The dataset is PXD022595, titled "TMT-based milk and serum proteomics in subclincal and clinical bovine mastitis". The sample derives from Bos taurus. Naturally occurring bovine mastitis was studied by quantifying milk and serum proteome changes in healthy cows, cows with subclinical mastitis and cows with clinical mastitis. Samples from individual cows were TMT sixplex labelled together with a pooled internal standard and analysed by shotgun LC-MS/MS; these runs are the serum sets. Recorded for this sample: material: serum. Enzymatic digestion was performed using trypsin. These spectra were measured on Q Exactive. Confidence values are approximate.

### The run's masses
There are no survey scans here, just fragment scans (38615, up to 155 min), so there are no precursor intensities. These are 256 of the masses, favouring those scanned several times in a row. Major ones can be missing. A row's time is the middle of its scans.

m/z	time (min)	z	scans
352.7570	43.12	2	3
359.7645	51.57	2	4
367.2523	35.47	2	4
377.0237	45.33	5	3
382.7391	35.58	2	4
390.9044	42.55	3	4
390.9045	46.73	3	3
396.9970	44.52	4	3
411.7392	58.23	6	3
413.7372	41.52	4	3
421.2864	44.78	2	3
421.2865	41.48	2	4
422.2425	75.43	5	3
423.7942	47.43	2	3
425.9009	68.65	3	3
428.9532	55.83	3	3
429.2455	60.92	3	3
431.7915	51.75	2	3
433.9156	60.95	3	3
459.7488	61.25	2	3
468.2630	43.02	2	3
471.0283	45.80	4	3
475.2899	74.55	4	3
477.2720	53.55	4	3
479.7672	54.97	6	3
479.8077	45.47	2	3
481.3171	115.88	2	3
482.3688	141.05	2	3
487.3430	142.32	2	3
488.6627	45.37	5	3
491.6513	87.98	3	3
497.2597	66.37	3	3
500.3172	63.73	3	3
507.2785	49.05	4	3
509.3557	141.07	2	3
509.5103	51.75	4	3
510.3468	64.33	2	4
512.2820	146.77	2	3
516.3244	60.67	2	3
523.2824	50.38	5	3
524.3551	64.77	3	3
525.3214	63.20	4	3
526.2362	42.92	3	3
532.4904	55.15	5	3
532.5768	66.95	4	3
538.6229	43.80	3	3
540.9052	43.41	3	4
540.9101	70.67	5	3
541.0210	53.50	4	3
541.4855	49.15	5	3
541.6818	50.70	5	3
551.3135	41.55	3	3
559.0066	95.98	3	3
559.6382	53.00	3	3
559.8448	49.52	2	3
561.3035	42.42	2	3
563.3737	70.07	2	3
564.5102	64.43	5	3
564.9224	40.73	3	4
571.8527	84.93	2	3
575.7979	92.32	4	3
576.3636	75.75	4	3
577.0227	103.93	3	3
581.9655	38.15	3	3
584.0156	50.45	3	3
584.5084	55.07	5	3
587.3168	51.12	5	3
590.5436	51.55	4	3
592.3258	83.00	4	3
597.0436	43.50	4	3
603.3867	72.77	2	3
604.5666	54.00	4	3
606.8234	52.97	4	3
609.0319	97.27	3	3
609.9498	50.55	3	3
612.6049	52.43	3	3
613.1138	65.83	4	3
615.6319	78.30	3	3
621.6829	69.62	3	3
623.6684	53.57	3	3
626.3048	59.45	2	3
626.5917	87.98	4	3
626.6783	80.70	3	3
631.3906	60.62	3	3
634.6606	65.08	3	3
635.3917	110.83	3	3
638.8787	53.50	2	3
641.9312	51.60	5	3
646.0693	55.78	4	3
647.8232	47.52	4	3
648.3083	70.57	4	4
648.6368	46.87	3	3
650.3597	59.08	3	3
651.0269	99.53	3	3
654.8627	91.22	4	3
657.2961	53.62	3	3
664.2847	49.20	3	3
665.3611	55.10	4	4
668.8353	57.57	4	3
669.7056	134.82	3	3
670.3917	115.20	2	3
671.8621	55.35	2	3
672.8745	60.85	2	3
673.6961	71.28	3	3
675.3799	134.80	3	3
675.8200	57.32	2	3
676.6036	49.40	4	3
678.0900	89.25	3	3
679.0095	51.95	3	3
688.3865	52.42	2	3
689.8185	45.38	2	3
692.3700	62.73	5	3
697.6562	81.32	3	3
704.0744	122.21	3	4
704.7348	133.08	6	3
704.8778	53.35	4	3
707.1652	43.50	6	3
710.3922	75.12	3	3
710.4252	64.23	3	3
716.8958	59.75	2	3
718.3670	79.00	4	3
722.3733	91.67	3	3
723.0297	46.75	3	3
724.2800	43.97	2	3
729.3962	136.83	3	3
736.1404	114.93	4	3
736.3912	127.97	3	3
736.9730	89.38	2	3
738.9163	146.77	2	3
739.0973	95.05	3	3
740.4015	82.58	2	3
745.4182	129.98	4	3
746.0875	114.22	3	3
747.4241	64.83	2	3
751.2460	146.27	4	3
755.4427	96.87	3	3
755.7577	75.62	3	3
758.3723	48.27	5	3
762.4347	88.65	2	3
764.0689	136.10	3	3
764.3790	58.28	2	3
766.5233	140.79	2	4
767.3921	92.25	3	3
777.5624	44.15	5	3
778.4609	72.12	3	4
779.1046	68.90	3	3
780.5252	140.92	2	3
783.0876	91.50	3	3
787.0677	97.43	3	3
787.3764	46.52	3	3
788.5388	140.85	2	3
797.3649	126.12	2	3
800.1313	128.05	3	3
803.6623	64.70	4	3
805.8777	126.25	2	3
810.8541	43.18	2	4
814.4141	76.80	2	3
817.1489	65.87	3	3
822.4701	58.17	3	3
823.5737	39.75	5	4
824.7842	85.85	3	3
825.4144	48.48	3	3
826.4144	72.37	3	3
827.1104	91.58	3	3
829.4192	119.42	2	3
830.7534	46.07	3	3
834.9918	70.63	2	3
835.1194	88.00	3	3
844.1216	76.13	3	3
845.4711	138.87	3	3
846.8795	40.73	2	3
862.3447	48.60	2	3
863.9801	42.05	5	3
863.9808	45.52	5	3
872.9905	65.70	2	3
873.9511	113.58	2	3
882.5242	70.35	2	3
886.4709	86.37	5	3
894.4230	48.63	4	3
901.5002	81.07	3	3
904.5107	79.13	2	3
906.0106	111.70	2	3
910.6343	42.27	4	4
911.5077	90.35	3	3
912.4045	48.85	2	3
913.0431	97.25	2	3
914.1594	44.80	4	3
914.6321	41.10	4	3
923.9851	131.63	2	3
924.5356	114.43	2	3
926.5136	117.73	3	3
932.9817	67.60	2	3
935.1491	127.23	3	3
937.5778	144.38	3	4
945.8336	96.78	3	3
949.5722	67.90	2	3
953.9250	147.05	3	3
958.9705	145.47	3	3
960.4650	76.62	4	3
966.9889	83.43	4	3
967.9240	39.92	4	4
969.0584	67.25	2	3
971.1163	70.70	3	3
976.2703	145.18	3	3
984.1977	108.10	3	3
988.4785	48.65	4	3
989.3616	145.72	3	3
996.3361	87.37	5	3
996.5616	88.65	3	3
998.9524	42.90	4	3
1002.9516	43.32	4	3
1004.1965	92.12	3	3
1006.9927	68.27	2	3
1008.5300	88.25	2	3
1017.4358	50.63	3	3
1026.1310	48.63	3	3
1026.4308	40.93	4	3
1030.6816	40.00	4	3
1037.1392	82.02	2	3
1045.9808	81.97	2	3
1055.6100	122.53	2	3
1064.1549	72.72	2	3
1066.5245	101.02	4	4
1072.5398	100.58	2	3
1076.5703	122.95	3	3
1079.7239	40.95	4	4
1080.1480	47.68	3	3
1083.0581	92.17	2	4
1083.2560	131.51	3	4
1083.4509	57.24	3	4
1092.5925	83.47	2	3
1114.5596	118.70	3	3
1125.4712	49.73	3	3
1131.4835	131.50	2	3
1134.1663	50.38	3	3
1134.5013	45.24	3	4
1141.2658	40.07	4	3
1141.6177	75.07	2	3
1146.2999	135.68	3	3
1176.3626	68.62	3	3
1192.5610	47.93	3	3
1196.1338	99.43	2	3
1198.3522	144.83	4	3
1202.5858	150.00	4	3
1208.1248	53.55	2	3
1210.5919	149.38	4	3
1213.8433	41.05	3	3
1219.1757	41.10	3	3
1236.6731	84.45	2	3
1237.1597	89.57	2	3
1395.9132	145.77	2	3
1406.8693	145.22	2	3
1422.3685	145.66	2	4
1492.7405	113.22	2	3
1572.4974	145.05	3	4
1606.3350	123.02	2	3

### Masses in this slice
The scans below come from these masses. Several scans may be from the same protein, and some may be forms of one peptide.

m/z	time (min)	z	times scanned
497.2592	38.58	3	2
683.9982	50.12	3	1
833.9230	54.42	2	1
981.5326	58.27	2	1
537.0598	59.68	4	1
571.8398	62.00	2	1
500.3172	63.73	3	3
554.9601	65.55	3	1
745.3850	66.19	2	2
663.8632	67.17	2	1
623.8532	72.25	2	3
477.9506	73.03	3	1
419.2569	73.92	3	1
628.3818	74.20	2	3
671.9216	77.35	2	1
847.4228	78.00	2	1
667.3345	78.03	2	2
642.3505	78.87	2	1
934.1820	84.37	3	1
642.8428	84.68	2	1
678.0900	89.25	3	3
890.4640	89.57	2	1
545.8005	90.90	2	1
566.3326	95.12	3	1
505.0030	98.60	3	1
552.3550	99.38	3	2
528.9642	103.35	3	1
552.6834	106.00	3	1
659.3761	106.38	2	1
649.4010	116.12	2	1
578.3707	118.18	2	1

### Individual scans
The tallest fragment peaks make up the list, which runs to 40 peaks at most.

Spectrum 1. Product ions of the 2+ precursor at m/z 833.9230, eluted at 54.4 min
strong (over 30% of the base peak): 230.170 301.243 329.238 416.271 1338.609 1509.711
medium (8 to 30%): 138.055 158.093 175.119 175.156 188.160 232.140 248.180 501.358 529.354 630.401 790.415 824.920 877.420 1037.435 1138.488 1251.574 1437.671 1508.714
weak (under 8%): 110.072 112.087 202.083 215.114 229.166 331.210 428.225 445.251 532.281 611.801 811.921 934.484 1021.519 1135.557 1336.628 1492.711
Fragment annotation:
- y1, 175.119
- y2, 232.140
- y3, 331.210
- y4, 445.251
- y9, 877.420
- y10, 1037.435
- y11, 1138.488
- y12, 1251.574
- y13, 1338.609
- b1, 329.238
- b2, 416.271
- b3, 529.354
- b4, 630.401
- b7, 934.484
- b8, 1021.519
- b11, 1336.628
- y1-NH3, 158.093
- y2-NH3, 215.114
- y4-NH3, 428.225
- a1, 301.243
- a3, 501.358
- prec-H2O^2, 824.920
- internal SN, 202.083
- imm. R-NH3, 112.087
- whole tag, 230.170
Possible sequences:
* [TMT6plex]-VSITC[Carbamidomethyl]SGSSNNVGR - 75%
* something else - 25%

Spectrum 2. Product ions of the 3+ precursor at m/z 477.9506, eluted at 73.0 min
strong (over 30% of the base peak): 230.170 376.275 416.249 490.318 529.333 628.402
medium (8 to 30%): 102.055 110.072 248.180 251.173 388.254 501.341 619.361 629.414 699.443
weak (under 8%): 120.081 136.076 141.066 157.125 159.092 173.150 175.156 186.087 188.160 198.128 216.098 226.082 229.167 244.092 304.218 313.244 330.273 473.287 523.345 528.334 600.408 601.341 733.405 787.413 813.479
Fragment annotation:
- y1, 376.275
- y2, 490.318
- y3, 619.361
- y4, 733.405
- b1, 416.249
- b2, 529.333
- b3, 628.402
- b4, 699.443
- b5, 813.479
- y2-NH3, 473.287
- y5-NH3, 787.413
- a1, 388.254
- a2, 501.341
- a3, 600.408
- internal AN, 186.087
- internal NE-CO, 216.098
- internal NE-H2O, 226.082
- internal NE, 244.092
- imm. E, 102.055
- imm. W, 159.092
- whole tag, 230.170
Possible sequences:
* [TMT6plex]-WLVANENK[TMT6plex] - 99%
Protein: Leucine rich alpha-2-glycoprotein 1 (LRG1, A0AAA9TBW3)

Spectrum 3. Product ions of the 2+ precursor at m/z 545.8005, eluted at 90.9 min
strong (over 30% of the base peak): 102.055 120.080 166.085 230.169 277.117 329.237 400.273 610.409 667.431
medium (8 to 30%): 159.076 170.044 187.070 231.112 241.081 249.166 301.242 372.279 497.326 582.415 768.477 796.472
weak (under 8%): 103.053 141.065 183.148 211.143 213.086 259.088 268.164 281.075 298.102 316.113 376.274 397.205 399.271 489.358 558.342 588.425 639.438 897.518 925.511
Fragment annotation:
- y1, 166.085
- b1, 329.237
- b2, 400.273
- b3, 497.326
- b4, 610.409
- b5, 667.431
- b6, 796.472
- b7, 925.511
- y2-H2O, 277.117
- a1, 301.242
- a2, 372.279
- a4, 582.415
- a5, 639.438
- a6, 768.477
- a7, 897.518
- internal GE-CO, 159.076
- internal PL-CO, 183.148
- internal GE, 187.070
- internal PL, 211.143
- internal PLG, 268.164
- internal GEE-H2O, 298.102
- internal GEE, 316.113
- internal PLGE, 397.205
- imm. E, 102.055
- imm. F, 120.080
- whole tag, 230.169
Possible sequences:
* [TMT6plex]-VAPLGEEF - 99%
Protein: Apolipoprotein A-I (APOA1, P15497)

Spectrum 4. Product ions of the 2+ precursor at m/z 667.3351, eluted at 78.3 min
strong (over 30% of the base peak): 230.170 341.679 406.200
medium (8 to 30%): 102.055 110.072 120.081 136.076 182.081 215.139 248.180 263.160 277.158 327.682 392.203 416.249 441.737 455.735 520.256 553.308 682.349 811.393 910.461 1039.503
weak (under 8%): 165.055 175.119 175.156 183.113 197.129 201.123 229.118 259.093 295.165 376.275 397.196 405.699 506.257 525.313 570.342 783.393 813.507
Fragment annotation:
- y1, 182.081
- y2, 295.165
- b1, 416.249
- b2, 553.308
- b3, 682.349
- b4, 811.393
- b4^2, 406.200
- b5, 910.461
- b5^2, 455.735
- b6, 1039.503
- b6^2, 520.256
- b4-H2O^2, 397.196
- a2, 525.313
- a4, 783.393
- internal EV-CO, 201.123
- internal EV, 229.118
- internal EE, 259.093
- imm. E, 102.055
- imm. H, 110.072
- imm. Y, 136.076
- whole tag, 230.170
Possible sequences:
* [TMT6plex]-WHEEVEIY - 99%
Protein: Apolipoprotein A-I (APOA1, P15497)

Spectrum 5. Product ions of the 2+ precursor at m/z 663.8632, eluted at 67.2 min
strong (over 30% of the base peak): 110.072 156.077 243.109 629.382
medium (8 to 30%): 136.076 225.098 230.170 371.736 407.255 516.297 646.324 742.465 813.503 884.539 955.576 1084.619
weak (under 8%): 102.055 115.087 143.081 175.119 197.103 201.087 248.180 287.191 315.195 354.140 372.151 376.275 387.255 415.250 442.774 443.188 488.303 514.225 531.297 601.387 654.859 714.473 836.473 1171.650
Fragment annotation:
- y1, 156.077
- y2, 243.109
- y3, 372.151
- y4, 443.188
- y5, 514.225
- b1, 287.191
- b2, 415.250
- b3, 516.297
- b4, 629.382
- b5, 742.465
- b6, 813.503
- b7, 884.539
- b8, 955.576
- b9, 1084.619
- b10, 1171.650
- y2-H2O, 225.098
- y3-H2O, 354.140
- a2, 387.255
- a3, 488.303
- a4, 601.387
- a5, 714.473
- prec-H2O^2, 654.859
- internal AA-CO, 115.087
- internal AA, 143.081
- internal AE, 201.087
- imm. E, 102.055
- imm. H, 110.072
- whole tag, 230.170
Possible sequences:
* [TMT6plex]-GQTLLAAAESH - 99%
Protein: Leucine rich alpha-2-glycoprotein 1 (LRG1, A0AAA9TBW3)

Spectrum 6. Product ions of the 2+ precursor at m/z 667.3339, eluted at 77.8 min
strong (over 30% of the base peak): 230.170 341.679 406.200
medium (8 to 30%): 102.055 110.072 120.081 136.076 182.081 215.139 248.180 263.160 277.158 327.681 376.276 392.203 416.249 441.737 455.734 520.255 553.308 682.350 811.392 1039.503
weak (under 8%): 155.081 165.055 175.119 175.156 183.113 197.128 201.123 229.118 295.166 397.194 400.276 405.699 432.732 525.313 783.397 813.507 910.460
The same precursor as scan 4. Shared peaks include that scan's b4, b4^2, b5, b5^2, b6, b6^2, y1 and y2.
Fragment annotation:
- y1, 182.081
- y2, 295.166
- b1, 416.249
- b2, 553.308
- b3, 682.350
- b4, 811.392
- b4^2, 406.200
- b5, 910.460
- b5^2, 455.734
- b6, 1039.503
- b6^2, 520.255
- b4-H2O^2, 397.194
- a2, 525.313
- a4, 783.397
- internal EV-CO, 201.123
- internal EV, 229.118
- imm. E, 102.055
- imm. H, 110.072
- imm. Y, 136.076
- whole tag, 230.170
Possible sequences:
* [TMT6plex]-WHEEVEIY - 99%
Protein: Apolipoprotein A-I (APOA1, P15497)

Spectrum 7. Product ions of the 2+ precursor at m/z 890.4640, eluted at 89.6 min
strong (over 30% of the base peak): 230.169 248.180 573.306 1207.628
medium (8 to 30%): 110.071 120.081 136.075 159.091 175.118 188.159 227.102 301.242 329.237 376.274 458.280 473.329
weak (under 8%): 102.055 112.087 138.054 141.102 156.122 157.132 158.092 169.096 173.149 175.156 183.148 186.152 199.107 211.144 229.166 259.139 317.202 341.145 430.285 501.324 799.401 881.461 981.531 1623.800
Fragment annotation:
- y1, 175.118
- y9, 981.531
- y11, 1207.628
- b1, 329.237
- b2, 458.280
- b3, 573.306
- b5, 799.401
- y1-NH3, 158.092
- y2-NH3, 259.139
- a1, 301.242
- a2, 430.285
- prec-H2O^2, 881.461
- imm. E, 102.055
- imm. R-NH3, 112.087
- imm. F, 120.081
- whole tag, 230.169
Possible sequences:
* [TMT6plex]-VEDPESTLFGSITR - 90%
Protein: Complement C1s subcomponent (C1S, Q0VCX1)

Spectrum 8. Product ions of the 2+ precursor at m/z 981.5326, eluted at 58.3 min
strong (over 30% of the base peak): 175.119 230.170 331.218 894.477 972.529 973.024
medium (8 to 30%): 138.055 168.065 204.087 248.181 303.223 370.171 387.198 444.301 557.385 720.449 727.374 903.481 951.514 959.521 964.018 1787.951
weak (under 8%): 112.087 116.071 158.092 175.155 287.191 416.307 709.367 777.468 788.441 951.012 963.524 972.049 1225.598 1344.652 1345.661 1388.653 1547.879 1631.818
Fragment annotation:
- y1, 175.119
- y3, 387.198
- y7, 727.374
- b1, 331.218
- b2, 444.301
- b3, 557.385
- b4, 720.449
- b5, 777.468
- b13^2, 788.441
- b15, 1787.951
- b15^2, 894.477
- y1-NH3, 158.092
- y3-NH3, 370.171
- y7-H2O, 709.367
- y12-NH3, 1225.598
- y13-NH3, 1388.653
- a1, 303.223
- a2, 416.307
- prec-H2O^2, 972.529
- prec-NH3^2, 973.024
- imm. R-NH3, 112.087
- whole tag, 230.170
Possible sequences:
* [TMT6plex]-TIIYGSTNRPSGVPDR - 75%
* something else - 25%

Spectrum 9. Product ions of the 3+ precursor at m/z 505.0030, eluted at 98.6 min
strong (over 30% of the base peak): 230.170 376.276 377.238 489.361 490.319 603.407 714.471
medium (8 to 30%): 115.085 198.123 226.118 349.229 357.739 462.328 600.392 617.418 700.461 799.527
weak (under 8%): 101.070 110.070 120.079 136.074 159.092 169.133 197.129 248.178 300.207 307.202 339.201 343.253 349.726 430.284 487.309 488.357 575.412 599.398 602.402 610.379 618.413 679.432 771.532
Fragment annotation:
- y1, 376.276
- y2, 489.361
- y3, 617.418
- y4, 714.471
- y4^2, 357.739
- b1, 377.238
- b2, 490.319
- b3, 603.407
- b4, 700.461
- b5, 799.527
- y3-NH3, 600.392
- y4-NH3^2, 349.229
- a2, 462.328
- a3, 575.412
- a5, 771.532
- internal PV-CO, 169.133
- internal PV, 197.129
- internal PQ-CO, 198.123
- internal PQ, 226.118
- internal PQL, 339.201
- imm. Q, 101.070
- imm. F, 120.079
- whole tag, 230.170
Possible sequences:
* [TMT6plex]-FLLPVPQLK[TMT6plex] - 99%
Protein: Leucine rich alpha-2-glycoprotein 1 (LRG1, A0AAA9TBW3)

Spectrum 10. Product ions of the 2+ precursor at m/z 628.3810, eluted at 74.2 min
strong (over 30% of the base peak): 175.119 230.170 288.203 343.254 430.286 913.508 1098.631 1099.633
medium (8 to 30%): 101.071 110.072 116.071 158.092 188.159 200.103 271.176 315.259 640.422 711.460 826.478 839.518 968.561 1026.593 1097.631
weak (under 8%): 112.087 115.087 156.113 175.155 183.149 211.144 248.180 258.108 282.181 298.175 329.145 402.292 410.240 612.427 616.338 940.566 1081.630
Fragment annotation:
- y1, 175.119
- y2, 288.203
- y5, 616.338
- y7, 826.478
- y8, 913.508
- b1, 343.254
- b2, 430.286
- b4, 640.422
- b5, 711.460
- b6, 839.518
- b7, 968.561
- y1-NH3, 158.092
- y2-NH3, 271.176
- a1, 315.259
- a2, 402.292
- a4, 612.427
- a7, 940.566
- internal PL-CO, 183.149
- internal AQ, 200.103
- internal PL, 211.144
- internal QE, 258.108
- internal PLA, 282.181
- internal SPL, 298.175
- internal AQE, 329.145
- internal PLAQ, 410.240
- imm. Q, 101.071
- imm. R-NH3, 112.087
- whole tag, 230.170
Possible sequences:
* [TMT6plex]-LSPLAQELR - 99%
Protein: Apolipoprotein A-I (APOA1, P15497)

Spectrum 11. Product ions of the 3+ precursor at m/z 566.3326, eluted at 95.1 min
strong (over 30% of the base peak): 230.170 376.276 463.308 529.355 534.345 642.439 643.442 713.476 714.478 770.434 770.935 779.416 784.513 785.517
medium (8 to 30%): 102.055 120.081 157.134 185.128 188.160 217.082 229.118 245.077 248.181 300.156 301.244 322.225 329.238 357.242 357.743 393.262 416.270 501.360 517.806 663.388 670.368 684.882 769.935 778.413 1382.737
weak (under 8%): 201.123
Fragment annotation:
- y1, 376.276
- y2, 463.308
- y3, 534.345
- y4, 663.388
- y11^2, 684.882
- b1, 329.238
- b2, 416.270
- b3, 529.355
- b4, 642.439
- b5, 713.476
- b6, 784.513
- a1, 301.244
- a3, 501.360
- internal LA-CO, 157.134
- internal LA, 185.128
- internal SI, 201.123
- imm. E, 102.055
- whole tag, 230.170
Possible sequences:
* [TMT6plex]-VSILAAIDEASK[TMT6plex] with a sodium ion in place of a proton (+21.982 Da); the site is not settled - 90%
Protein: Apolipoprotein A-I (APOA1, P15497)

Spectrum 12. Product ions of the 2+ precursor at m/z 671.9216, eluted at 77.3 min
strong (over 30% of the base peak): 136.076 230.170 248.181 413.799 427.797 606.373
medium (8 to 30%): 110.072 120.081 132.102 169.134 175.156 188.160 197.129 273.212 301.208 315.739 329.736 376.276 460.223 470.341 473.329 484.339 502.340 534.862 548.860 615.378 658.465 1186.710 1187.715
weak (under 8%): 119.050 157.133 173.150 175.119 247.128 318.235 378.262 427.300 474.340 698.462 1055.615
Fragment annotation:
- y1, 132.102
- y2, 247.128
- b1, 301.208
- b2, 658.465
- b4^2, 427.797
- b5^2, 484.339
- b6^2, 548.860
- b7^2, 606.373
- a1, 273.212
- whole tag, 230.170
Possible sequences:
* [TMT6plex]-AK[TMT6plex]PVLEDL - 99%
Protein: Apolipoprotein A-I (APOA1, P15497)

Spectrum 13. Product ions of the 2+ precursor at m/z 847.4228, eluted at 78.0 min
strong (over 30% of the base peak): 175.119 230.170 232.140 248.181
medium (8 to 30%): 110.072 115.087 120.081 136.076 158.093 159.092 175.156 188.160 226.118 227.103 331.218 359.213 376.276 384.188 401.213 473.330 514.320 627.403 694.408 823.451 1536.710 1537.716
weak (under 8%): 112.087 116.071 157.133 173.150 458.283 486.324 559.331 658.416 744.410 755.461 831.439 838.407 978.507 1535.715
Fragment annotation:
- y1, 175.119
- y3, 401.213
- b1, 359.213
- b2, 458.283
- b3, 559.331
- b5, 744.410
- b6, 831.439
- b7, 978.507
- y1-NH3, 158.093
- y3-NH3, 384.188
- a1, 331.218
- prec-H2O^2, 838.407
- imm. R-NH3, 112.087
- imm. F, 120.081
- imm. W, 159.092
- whole tag, 230.170
Possible sequences:
* [TMT6plex]-EVTANSFWEPER - 99%
Protein: Complement C1s subcomponent (C1S, Q0VCX1)

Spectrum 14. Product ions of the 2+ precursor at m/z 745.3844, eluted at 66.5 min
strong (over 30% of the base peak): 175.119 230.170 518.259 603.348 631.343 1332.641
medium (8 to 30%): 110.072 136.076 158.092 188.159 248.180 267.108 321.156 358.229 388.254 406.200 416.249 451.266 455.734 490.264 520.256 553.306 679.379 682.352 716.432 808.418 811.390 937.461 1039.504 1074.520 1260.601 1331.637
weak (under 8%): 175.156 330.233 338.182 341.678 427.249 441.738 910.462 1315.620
Relative to scan 4, this peptide measures about 156.10 Da heavier. Shared peaks include that scan's b2, b3, b4, b4^2, b5, b5^2, b6 and b6^2. Moved by the same mass: scan 4's y1 to 338.182 (y2 here), y2 to 451.266 (y3 here).
Fragment annotation:
- y1, 175.119
- y2, 338.182
- y3, 451.266
- y5, 679.379
- y6, 808.418
- y7, 937.461
- y8, 1074.520
- b1, 416.249
- b2, 553.306
- b3, 682.352
- b4, 811.390
- b4^2, 406.200
- b5, 910.462
- b5^2, 455.734
- b6, 1039.504
- b6^2, 520.256
- y1-NH3, 158.092
- y2-NH3, 321.156
- a1, 388.254
- internal HE, 267.108
- imm. H, 110.072
- imm. Y, 136.076
- whole tag, 230.170
Possible sequences:
* [TMT6plex]-WHEEVEIYR - 99%
Protein: Apolipoprotein A-I (APOA1, P15497)

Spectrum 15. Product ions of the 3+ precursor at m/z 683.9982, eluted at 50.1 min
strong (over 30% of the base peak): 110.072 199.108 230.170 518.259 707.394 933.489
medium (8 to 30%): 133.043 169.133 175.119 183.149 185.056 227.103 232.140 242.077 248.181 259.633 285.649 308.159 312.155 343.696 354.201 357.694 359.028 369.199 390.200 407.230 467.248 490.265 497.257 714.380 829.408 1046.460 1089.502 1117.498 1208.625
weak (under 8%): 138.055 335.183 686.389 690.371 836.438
Fragment annotation:
- y1, 175.119
- y2, 232.140
- y3, 369.199
- y4, 497.257
- y6, 707.394
- y6^2, 354.201
- y7, 836.438
- y8, 933.489
- y8^2, 467.248
- b1, 390.200
- b2, 518.259
- b4, 714.380
- b5, 829.408
- b7, 1046.460
- b8, 1117.498
- y6-NH3, 690.371
- a2, 490.265
- a4, 686.389
- a8, 1089.502
- internal PE-CO, 199.108
- internal PE, 227.103
- internal PVD, 312.155
- imm. H, 110.072
- imm. C(cam), 133.043
- whole tag, 230.170
Possible sequences:
* [TMT6plex]-C[Carbamidomethyl]QPVDC[Carbamidomethyl]GAPEPIQHGR - 99%
Protein: Complement C1s subcomponent (C1S, Q0VCX1)

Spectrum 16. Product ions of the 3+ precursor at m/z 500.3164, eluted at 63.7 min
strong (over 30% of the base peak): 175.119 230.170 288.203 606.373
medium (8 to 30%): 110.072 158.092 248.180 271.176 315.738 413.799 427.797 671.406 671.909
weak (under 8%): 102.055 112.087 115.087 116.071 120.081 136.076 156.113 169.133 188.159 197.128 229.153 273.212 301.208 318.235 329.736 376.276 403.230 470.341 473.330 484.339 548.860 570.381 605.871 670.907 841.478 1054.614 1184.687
Relative to scan 12, this peptide measures about 156.10 Da heavier. Shared peaks include that scan's b1, b4^2, b5^2, b6^2 and b7^2. Moved by the same mass: scan 12's y1 to 288.203 (y2 here), y2 to 403.230 (y3 here).
Fragment annotation:
- y1, 175.119
- y2, 288.203
- y3, 403.230
- y7, 841.478
- b1, 301.208
- b2^2, 329.736
- b4^2, 427.797
- b5^2, 484.339
- b6^2, 548.860
- b7^2, 606.373
- y1-NH3, 158.092
- y2-NH3, 271.176
- a1, 273.212
- internal PV-CO, 169.133
- internal PV, 197.128
- imm. E, 102.055
- imm. R-NH3, 112.087
- whole tag, 230.170
Possible sequences:
* [TMT6plex]-AK[TMT6plex]PVLEDLR - 99%
Protein: Apolipoprotein A-I (APOA1, P15497)

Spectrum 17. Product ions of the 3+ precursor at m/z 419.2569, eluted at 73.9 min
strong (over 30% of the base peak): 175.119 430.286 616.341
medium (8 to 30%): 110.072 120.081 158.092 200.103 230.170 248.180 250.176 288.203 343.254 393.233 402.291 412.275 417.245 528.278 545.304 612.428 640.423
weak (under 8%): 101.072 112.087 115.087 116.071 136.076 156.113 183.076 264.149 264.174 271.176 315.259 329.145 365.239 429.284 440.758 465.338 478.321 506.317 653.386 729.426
The same neutral mass as scan 10, in a different charge state and at about the same time. The peaks in common include that scan's b1, b2, b4, y1, y2 and y5.
Fragment annotation:
- y1, 175.119
- y2, 288.203
- y3, 417.245
- y4, 545.304
- y5, 616.341
- y6, 729.426
- b1, 343.254
- b2, 430.286
- b4, 640.423
- y1-NH3, 158.092
- y2-NH3, 271.176
- y4-NH3, 528.278
- y4-H2O^2, 264.149
- b2-H2O, 412.275
- a1, 315.259
- a2, 402.291
- a4, 612.428
- internal AQ, 200.103
- internal AQE, 329.145
- imm. Q, 101.072
- imm. R-NH3, 112.087
- whole tag, 230.170
Possible sequences:
* [TMT6plex]-LSPLAQELR - 99%
Protein: Apolipoprotein A-I (APOA1, P15497)

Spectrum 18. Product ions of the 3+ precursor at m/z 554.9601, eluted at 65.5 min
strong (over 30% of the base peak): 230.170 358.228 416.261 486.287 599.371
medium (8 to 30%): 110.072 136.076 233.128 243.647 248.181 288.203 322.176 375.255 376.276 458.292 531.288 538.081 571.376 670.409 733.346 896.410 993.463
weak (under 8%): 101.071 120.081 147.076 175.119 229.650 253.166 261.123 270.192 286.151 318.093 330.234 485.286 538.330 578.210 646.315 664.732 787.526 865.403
Fragment annotation:
- y1, 147.076
- y3, 416.261
- y4, 531.288
- y5, 646.315
- y6, 733.346
- y7, 896.410
- y8, 993.463
- b1, 358.228
- b2, 486.287
- b3, 599.371
- b4, 670.409
- y2-NH3, 286.151
- a1, 330.234
- a2, 458.292
- a3, 571.376
- internal PY-CO, 233.128
- internal PY, 261.123
- internal LR, 270.192
- internal SDD, 318.093
- internal PYSDD, 578.210
- imm. Q, 101.071
- imm. Y, 136.076
- whole tag, 230.170
Possible sequences:
* [TMT6plex]-QQLAPYSDDLRQ - 99%
Protein: Apolipoprotein A-I (APOA1, P15497)

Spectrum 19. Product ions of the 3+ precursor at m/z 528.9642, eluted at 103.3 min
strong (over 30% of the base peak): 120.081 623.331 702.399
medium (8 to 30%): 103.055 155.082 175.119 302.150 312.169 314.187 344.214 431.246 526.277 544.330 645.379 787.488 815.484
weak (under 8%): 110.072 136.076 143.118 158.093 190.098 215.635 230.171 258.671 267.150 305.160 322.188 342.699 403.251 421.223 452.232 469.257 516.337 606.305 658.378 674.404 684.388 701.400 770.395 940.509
Fragment annotation:
- y1, 175.119
- y2, 322.188
- y3, 469.257
- y4, 526.277
- y5, 623.331
- y5^2, 312.169
- y6, 770.395
- y8, 940.509
- b1, 344.214
- b2, 431.246
- b3, 544.330
- b4, 645.379
- b5, 702.399
- b6, 815.484
- y1-NH3, 158.093
- y2-NH3, 305.160
- y3-NH3, 452.232
- y5-NH3, 606.305
- b5-H2O, 684.388
- a2, 403.251
- a3, 516.337
- a5, 674.404
- a6, 787.488
- internal PG, 155.082
- internal FPG, 302.150
- imm. F, 120.081
- whole tag, 230.171
Possible sequences:
* [TMT6plex]-NSLTGLFPGFFR - 99%
Protein: Leucine rich alpha-2-glycoprotein 1 (LRG1, A0AAA9TBW3)

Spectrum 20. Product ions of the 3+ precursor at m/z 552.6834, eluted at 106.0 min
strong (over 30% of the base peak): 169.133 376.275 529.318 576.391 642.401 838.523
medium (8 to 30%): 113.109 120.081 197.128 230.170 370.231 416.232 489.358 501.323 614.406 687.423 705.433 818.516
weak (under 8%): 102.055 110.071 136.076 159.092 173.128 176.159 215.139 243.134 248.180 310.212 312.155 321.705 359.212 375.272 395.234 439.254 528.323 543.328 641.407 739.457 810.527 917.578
Fragment annotation:
- y1, 376.275
- y2, 489.358
- y3, 576.391
- y4, 705.433
- y5, 818.516
- y6, 917.578
- b1, 359.212
- b2, 416.232
- b3, 529.318
- b4, 642.401
- b5, 739.457
- b6, 838.523
- y4-H2O, 687.423
- a3, 501.323
- a4, 614.406
- a6, 810.527
- internal PV-CO, 169.133
- internal PV, 197.128
- internal LE-CO, 215.139
- internal LE, 243.134
- internal LPV, 310.212
- internal PVLE, 439.254
- imm. E, 102.055
- whole tag, 230.170
Possible sequences:
* [TMT6plex]-Q[Deamidated]GLLPVLESLK[TMT6plex] - 99%
Protein: Apolipoprotein A-I (APOA1, P15497)

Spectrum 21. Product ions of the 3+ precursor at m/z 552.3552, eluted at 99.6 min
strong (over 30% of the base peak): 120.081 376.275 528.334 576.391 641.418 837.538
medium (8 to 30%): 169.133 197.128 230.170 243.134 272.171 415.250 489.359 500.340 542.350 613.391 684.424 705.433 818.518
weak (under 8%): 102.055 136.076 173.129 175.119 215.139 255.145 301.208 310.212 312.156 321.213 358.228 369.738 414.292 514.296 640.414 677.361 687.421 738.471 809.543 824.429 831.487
Against scan 20, the neutral mass is about 0.98 Da lighter. The peaks in common include scan 20's y1, y2, y3, y4 and y5. Shifted by that mass: that scan's b1 to 358.228, b2 to 415.250, b3 to 528.334, b4 to 641.418, b5 to 738.471.
Fragment annotation:
- y1, 376.275
- y2, 489.359
- y3, 576.391
- y4, 705.433
- y5, 818.518
- b1, 358.228
- b2, 415.250
- b3, 528.334
- b4, 641.418
- b5, 738.471
- b6, 837.538
- y4-H2O, 687.421
- y10-H2O^2, 640.414
- a3, 500.340
- a6, 809.543
- internal PV-CO, 169.133
- internal PV, 197.128
- internal LE-CO, 215.139
- internal LE, 243.134
- internal LPV, 310.212
- imm. E, 102.055
- whole tag, 230.170
Possible sequences:
* [TMT6plex]-QGLLPVLESLK[TMT6plex] - 99%
Protein: Apolipoprotein A-I (APOA1, P15497)
Likely interfering peptide: [TMT6plex]-AIQAAFFYLEPR (3+), giving y1 175.119, y2 272.171, b2 414.292, y4 514.296, b3 542.350, b4 613.391, y5 677.361, b5 684.424, y6 824.429, b6 831.487

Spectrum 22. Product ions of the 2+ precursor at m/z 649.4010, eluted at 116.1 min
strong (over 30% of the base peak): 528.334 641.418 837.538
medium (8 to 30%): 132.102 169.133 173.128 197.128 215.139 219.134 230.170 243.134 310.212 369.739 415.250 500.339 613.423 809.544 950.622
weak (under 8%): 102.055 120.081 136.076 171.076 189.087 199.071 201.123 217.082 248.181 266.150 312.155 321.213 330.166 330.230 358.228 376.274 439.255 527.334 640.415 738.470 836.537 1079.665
Relative to scan 21, the neutral mass is about 357.26 Da lighter. Recurring here: that scan's b1, b2, b3, b4, b5 and b6. Shifted by that mass: scan 21's y2 to 132.102 (y1 here), y3 to 219.134 (y2 here).
Fragment annotation:
- y1, 132.102
- y2, 219.134
- b1, 358.228
- b2, 415.250
- b3, 528.334
- b4, 641.418
- b5, 738.470
- b6, 837.538
- b7, 950.622
- b8, 1079.665
- y2-H2O, 201.123
- y3-H2O, 330.166
- a1, 330.230
- a3, 500.339
- a4, 613.423
- a6, 809.544
- internal PV-CO, 169.133
- internal ES-CO, 189.087
- internal PV, 197.128
- internal ES-H2O, 199.071
- internal LE-CO, 215.139
- internal ES, 217.082
- internal LE, 243.134
- internal LPV, 310.212
- internal PVLE, 439.255
- imm. E, 102.055
- whole tag, 230.170
Possible sequences:
* [TMT6plex]-QGLLPVLESL - 99%
Protein: Apolipoprotein A-I (APOA1, P15497)

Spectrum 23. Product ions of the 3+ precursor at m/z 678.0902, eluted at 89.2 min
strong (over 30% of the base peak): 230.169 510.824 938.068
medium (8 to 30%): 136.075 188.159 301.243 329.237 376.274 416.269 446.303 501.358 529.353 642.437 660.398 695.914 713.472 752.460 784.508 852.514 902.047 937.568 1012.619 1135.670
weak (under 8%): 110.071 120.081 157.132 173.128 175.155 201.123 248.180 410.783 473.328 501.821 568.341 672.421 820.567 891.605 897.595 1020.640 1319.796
Relative to scan 11, this peptide measures about 335.27 Da heavier. Shared peaks include scan 11's b1, b2, b3, b4, b5, b6 and y1. Moved by the same mass, divided by the ion's charge: that scan's y11^2 to 852.514 (y12^2 here).
Fragment annotation:
- y1, 376.274
- y3, 820.567
- y3^2, 410.783
- y4, 891.605
- y4^2, 446.303
- y5, 1020.640
- y5^2, 510.824
- y6, 1135.670
- y6^2, 568.341
- y8, 1319.796
- y8^2, 660.398
- y9^2, 695.914
- y10^2, 752.460
- y12^2, 852.514
- b1, 329.237
- b2, 416.269
- b3, 529.353
- b4, 642.437
- b5, 713.472
- b6, 784.508
- b7, 897.595
- b8, 1012.619
- y5-H2O^2, 501.821
- a1, 301.243
- a3, 501.358
- prec-NH3^3, 672.421
- internal SI-CO, 173.128
- internal SI, 201.123
- whole tag, 230.169
Possible sequences:
* [TMT6plex]-VSILAAIDEASK[TMT6plex]K[TMT6plex] - 99%
Protein: Apolipoprotein A-I (APOA1, P15497)

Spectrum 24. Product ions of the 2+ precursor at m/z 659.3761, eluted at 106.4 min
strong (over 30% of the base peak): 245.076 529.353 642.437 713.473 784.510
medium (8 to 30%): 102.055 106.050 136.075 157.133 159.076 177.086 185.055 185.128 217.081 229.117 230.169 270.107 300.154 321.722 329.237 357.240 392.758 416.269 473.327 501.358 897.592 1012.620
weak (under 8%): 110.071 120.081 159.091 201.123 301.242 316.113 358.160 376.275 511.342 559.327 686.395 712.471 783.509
Against scan 23, this peptide measures about 714.51 Da lighter. Shared peaks include scan 23's b1, b2, b3, b4, b5, b6, b7 and b8.
Fragment annotation:
- y1, 106.050
- y2, 177.086
- b1, 329.237
- b2, 416.269
- b3, 529.353
- b4, 642.437
- b5, 713.473
- b6, 784.510
- b7, 897.592
- b8, 1012.620
- y2-H2O, 159.076
- b3-H2O, 511.342
- a1, 301.242
- a3, 501.358
- internal LA-CO, 157.133
- internal LA, 185.128
- internal SI, 201.123
- internal DE-CO, 217.081
- internal ID, 229.117
- internal DE, 245.076
- internal AID, 300.154
- internal DEA, 316.113
- internal IDE, 358.160
- imm. E, 102.055
- whole tag, 230.169
Possible sequences:
* [TMT6plex]-VSILAAIDEAS - 99%
Protein: Apolipoprotein A-I (APOA1, P15497)

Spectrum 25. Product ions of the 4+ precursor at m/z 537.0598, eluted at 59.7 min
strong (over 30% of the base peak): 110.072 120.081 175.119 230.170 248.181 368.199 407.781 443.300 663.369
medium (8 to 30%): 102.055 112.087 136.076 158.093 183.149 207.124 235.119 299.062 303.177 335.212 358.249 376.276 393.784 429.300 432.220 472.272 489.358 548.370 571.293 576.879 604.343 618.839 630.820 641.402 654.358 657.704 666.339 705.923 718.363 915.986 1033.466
Fragment annotation:
- y1, 175.119
- y3, 303.177
- y4, 432.220
- y6^2, 368.199
- y11^2, 630.820
- y12^2, 666.339
- b2^2, 358.249
- b3^2, 407.781
- b4^2, 443.300
- b6^2, 548.370
- b7^2, 576.879
- b8^2, 641.402
- b9^2, 705.923
- b14^3, 657.704
- y1-NH3, 158.093
- y5-NH3, 571.293
- y6-NH3, 718.363
- y9-NH3, 1033.466
- imm. E, 102.055
- imm. R-NH3, 112.087
- imm. F, 120.081
- whole tag, 230.170
Possible sequences:
* [TMT6plex]-QK[TMT6plex]VAPLGEEFREGAR - 99%
Protein: Apolipoprotein A-I (APOA1, P15497)

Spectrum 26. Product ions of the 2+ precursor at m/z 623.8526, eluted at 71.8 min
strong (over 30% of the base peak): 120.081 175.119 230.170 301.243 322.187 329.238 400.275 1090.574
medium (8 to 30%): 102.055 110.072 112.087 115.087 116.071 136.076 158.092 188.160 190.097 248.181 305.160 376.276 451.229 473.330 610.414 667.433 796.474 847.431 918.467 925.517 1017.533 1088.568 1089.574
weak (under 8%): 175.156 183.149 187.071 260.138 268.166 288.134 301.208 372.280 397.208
Against scan 3, the neutral mass is about 156.10 Da heavier. Shared peaks include scan 3's b1, b2, b4, b5, b6 and b7. Shifted by that mass: scan 3's y1 to 322.187 (y2 here).
Fragment annotation:
- y1, 175.119
- y2, 322.187
- y3, 451.229
- y7, 847.431
- y8, 918.467
- b1, 329.238
- b2, 400.275
- b4, 610.414
- b5, 667.433
- b6, 796.474
- b7, 925.517
- y1-NH3, 158.092
- y2-NH3, 305.160
- a1, 301.243
- a2, 372.280
- internal GE, 187.071
- internal PLG, 268.166
- internal PLGE, 397.208
- imm. E, 102.055
- imm. R-NH3, 112.087
- imm. F, 120.081
- whole tag, 230.170
Possible sequences:
* [TMT6plex]-VAPLGEEFR - 99%
Protein: Apolipoprotein A-I (APOA1, P15497)

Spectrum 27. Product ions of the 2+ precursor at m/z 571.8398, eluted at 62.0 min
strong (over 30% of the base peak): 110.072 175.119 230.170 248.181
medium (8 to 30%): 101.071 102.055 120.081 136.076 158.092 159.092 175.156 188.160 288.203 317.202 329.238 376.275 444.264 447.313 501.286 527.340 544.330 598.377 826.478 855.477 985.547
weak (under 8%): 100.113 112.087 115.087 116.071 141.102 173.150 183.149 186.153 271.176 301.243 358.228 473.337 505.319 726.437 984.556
Relative to scan 10, this peptide measures about 113.08 Da lighter. Recurring here: that scan's y1, y2 and y7. Moved by the same mass: scan 10's b2 to 317.202 (b1 here), b4 to 527.340 (b3 here), b5 to 598.377 (b4 here), b6 to 726.437 (b5 here), b7 to 855.477 (b6 here).
Fragment annotation:
- y1, 175.119
- y2, 288.203
- y7, 826.478
- b1, 317.202
- b3, 527.340
- b4, 598.377
- b5, 726.437
- b6, 855.477
- y1-NH3, 158.092
- y2-NH3, 271.176
- imm. Q, 101.071
- imm. E, 102.055
- imm. R-NH3, 112.087
- whole tag, 230.170
Possible sequences:
* [TMT6plex]-SPLAQELR - 99%
Protein: Apolipoprotein A-I (APOA1, P15497)

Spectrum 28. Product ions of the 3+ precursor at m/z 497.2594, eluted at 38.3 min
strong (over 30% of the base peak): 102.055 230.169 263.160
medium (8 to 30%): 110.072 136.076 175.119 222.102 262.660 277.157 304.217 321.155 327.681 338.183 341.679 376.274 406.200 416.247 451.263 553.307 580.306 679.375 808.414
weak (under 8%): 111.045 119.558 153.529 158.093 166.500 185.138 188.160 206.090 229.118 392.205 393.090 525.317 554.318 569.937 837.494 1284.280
Same neutral mass as scan 14, in a different charge state, but 28 min earlier. Recurring here: that scan's b1, b2, b4^2, y1, y2, y3, y5 and y6.
Fragment annotation:
- y1, 175.119
- y2, 338.183
- y3, 451.263
- y4, 580.306
- y5, 679.375
- y6, 808.414
- b1, 416.247
- b2, 553.307
- b2^2, 277.157
- b3^2, 341.679
- b4^2, 406.200
- y1-NH3, 158.093
- y2-NH3, 321.155
- a2, 525.317
- internal EV, 229.118
- imm. E, 102.055
- imm. H, 110.072
- imm. Y, 136.076
- whole tag, 230.169
Possible sequences:
* [TMT6plex]-WHEEVEIYR - 99%
Protein: Apolipoprotein A-I (APOA1, P15497)

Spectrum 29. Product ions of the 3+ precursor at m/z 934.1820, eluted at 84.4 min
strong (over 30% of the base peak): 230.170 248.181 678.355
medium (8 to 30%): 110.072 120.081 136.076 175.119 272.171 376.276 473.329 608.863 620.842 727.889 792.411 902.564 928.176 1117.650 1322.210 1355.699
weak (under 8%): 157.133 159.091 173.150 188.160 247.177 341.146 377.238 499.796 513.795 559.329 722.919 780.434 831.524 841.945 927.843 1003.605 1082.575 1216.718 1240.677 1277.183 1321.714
Fragment annotation:
- y1, 376.276
- b6, 780.434
- b16-NH3^2, 1082.575
- prec-H2O^3, 928.176
- imm. H, 110.072
- imm. F, 120.081
- whole tag, 230.170
Possible sequences:
* [TMT6plex]-EVGAGHVERC[Carbamidomethyl]K[TMT6plex]GFSAHLMK[TMT6plex] - 25%
* [TMT6plex]-HRLQDEVFLSEVSSLDISIARR via the M+1 peak - 15%
* something else - 60%

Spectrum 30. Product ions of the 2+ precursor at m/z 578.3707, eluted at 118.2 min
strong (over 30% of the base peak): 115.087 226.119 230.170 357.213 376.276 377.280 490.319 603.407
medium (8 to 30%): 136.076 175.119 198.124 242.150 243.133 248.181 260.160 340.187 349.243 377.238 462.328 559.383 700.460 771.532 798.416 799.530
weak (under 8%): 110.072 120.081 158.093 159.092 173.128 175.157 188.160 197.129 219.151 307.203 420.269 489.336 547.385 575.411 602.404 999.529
Compared with scan 9, this peptide measures about 357.26 Da lighter. The peaks in common include that scan's b1, b2, b3, b4 and b5. Shifted by that mass: that scan's y3 to 260.160 (y2 here), y4 to 357.213 (y3 here).
Fragment annotation:
- y2, 260.160
- y3, 357.213
- b1, 377.238
- b2, 490.319
- b3, 603.407
- b4, 700.460
- b5, 799.530
- y2-H2O, 242.150
- y2-NH3, 243.133
- y3-NH3, 340.187
- a1, 349.243
- a2, 462.328
- a3, 575.411
- a5, 771.532
- imm. F, 120.081
- whole tag, 230.170
Possible sequences:
* [TMT6plex]-FLLPVPQL - 99%
Protein: Leucine rich alpha-2-glycoprotein 1 (LRG1, A0AAA9TBW3)

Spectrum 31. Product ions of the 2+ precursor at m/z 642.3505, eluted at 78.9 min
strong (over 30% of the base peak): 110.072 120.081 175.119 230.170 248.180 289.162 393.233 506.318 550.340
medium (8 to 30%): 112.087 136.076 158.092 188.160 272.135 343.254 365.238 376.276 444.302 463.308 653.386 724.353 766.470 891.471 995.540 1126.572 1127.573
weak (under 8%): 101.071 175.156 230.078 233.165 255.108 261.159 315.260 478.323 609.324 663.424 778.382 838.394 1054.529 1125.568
Fragment annotation:
- y1, 175.119
- y2, 289.162
- y6, 778.382
- y7, 891.471
- b1, 393.233
- b2, 506.318
- b3, 653.386
- b4, 766.470
- b6, 995.540
- y1-NH3, 158.092
- y2-NH3, 272.135
- a1, 365.238
- a2, 478.323
- internal ND, 230.078
- internal LF-CO, 233.165
- internal LF, 261.159
- imm. R-NH3, 112.087
- imm. F, 120.081
- imm. Y, 136.076
- whole tag, 230.170
Possible sequences:
* [TMT6plex]-YLFLNDNR - 99%
Protein: Leucine rich alpha-2-glycoprotein 1 (LRG1, A0AAA9TBW3)

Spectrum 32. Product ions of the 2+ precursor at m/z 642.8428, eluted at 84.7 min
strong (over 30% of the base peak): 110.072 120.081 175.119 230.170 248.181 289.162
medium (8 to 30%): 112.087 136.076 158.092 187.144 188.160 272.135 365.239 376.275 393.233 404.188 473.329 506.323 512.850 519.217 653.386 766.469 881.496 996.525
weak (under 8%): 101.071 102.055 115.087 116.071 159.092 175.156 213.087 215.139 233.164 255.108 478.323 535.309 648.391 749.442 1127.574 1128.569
Against scan 31, this peptide measures about 0.98 Da heavier. Recurring here: scan 31's b1, b3, b4, y1 and y2. Moved by the same mass: scan 31's b6 to 996.525.
Fragment annotation:
- y1, 175.119
- y2, 289.162
- y3, 404.188
- y4, 519.217
- b1, 393.233
- b3, 653.386
- b4, 766.469
- b5, 881.496
- b6, 996.525
- y1-NH3, 158.092
- y2-NH3, 272.135
- a1, 365.239
- a2, 478.323
- imm. R-NH3, 112.087
- imm. F, 120.081
- imm. Y, 136.076
- whole tag, 230.170
Possible sequences:
* [TMT6plex]-YLFLN[Deamidated]DNR - 99%
Protein: Leucine rich alpha-2-glycoprotein 1 (LRG1, A0AAA9TBW3)

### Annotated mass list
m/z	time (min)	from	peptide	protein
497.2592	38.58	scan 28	[TMT6plex]-WHEEVEIYR	APOA1
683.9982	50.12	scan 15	[TMT6plex]-C[Carbamidomethyl]QPVDC[Carbamidomethyl]GAPEPIQHGR	C1S
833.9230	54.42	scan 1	[TMT6plex]-VSITC[Carbamidomethyl]SGSSNNVGR (uncertain)	-
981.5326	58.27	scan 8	[TMT6plex]-TIIYGSTNRPSGVPDR (uncertain)	-
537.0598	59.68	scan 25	[TMT6plex]-QK[TMT6plex]VAPLGEEFREGAR	APOA1
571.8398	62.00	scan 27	[TMT6plex]-SPLAQELR	APOA1
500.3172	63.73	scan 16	[TMT6plex]-AK[TMT6plex]PVLEDLR	APOA1
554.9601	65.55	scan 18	[TMT6plex]-QQLAPYSDDLRQ	APOA1
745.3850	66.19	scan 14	[TMT6plex]-WHEEVEIYR	APOA1
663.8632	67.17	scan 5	[TMT6plex]-GQTLLAAAESH	LRG1
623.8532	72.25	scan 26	[TMT6plex]-VAPLGEEFR	APOA1
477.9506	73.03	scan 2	[TMT6plex]-WLVANENK[TMT6plex]	LRG1
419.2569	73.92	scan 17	[TMT6plex]-LSPLAQELR	APOA1
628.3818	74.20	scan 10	[TMT6plex]-LSPLAQELR	APOA1
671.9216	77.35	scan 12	[TMT6plex]-AK[TMT6plex]PVLEDL	APOA1
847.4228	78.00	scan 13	[TMT6plex]-EVTANSFWEPER	C1S
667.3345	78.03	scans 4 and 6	[TMT6plex]-WHEEVEIY	APOA1
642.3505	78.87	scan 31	[TMT6plex]-YLFLNDNR	LRG1
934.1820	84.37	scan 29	[TMT6plex]-EVGAGHVERC[Carbamidomethyl]K[TMT6plex]GFSAHLMK[TMT6plex] (only a guess)	-
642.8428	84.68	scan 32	[TMT6plex]-YLFLN[Deamidated]DNR	LRG1
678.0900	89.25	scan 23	[TMT6plex]-VSILAAIDEASK[TMT6plex]K[TMT6plex]	APOA1
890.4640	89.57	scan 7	[TMT6plex]-VEDPESTLFGSITR	C1S
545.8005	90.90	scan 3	[TMT6plex]-VAPLGEEF	APOA1
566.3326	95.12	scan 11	[TMT6plex]-VSILAAIDEASK[TMT6plex] + a sodium ion in place of a proton (+21.982 Da) (site open)	APOA1
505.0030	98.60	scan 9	[TMT6plex]-FLLPVPQLK[TMT6plex]	LRG1
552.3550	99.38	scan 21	[TMT6plex]-QGLLPVLESLK[TMT6plex]	APOA1
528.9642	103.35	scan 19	[TMT6plex]-NSLTGLFPGFFR	LRG1
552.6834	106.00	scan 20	[TMT6plex]-Q[Deamidated]GLLPVLESLK[TMT6plex]	APOA1
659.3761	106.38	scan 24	[TMT6plex]-VSILAAIDEAS	APOA1
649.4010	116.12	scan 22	[TMT6plex]-QGLLPVLESL	APOA1
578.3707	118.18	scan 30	[TMT6plex]-FLLPVPQL	LRG1

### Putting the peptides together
- Scans 2, 5, 9, 19, 30, 31 and 32: 6 peptides of Leucine rich alpha-2-glycoprotein 1 (LRG1, A0AAA9TBW3). These scans cover residues 123-131, 138-149, 252-259, 325-332 and 349-359 of its 359 residues.
- Scans 3, 4, 6, 10, 11, 12, 14, 16, 17, 18, 20, 21, 22, 23, 24, 25, 26, 27 and 28: 15 peptides of Apolipoprotein A-I (APOA1, P15497). These scans cover residues 131-154, 164-172, 184-195 and 229-261 of its 265 residues.
- Scans 7, 13 and 15: 3 peptides of Complement C1s subcomponent (C1S, Q0VCX1). These scans cover residues 297-308 and 354-383 of its 689 residues.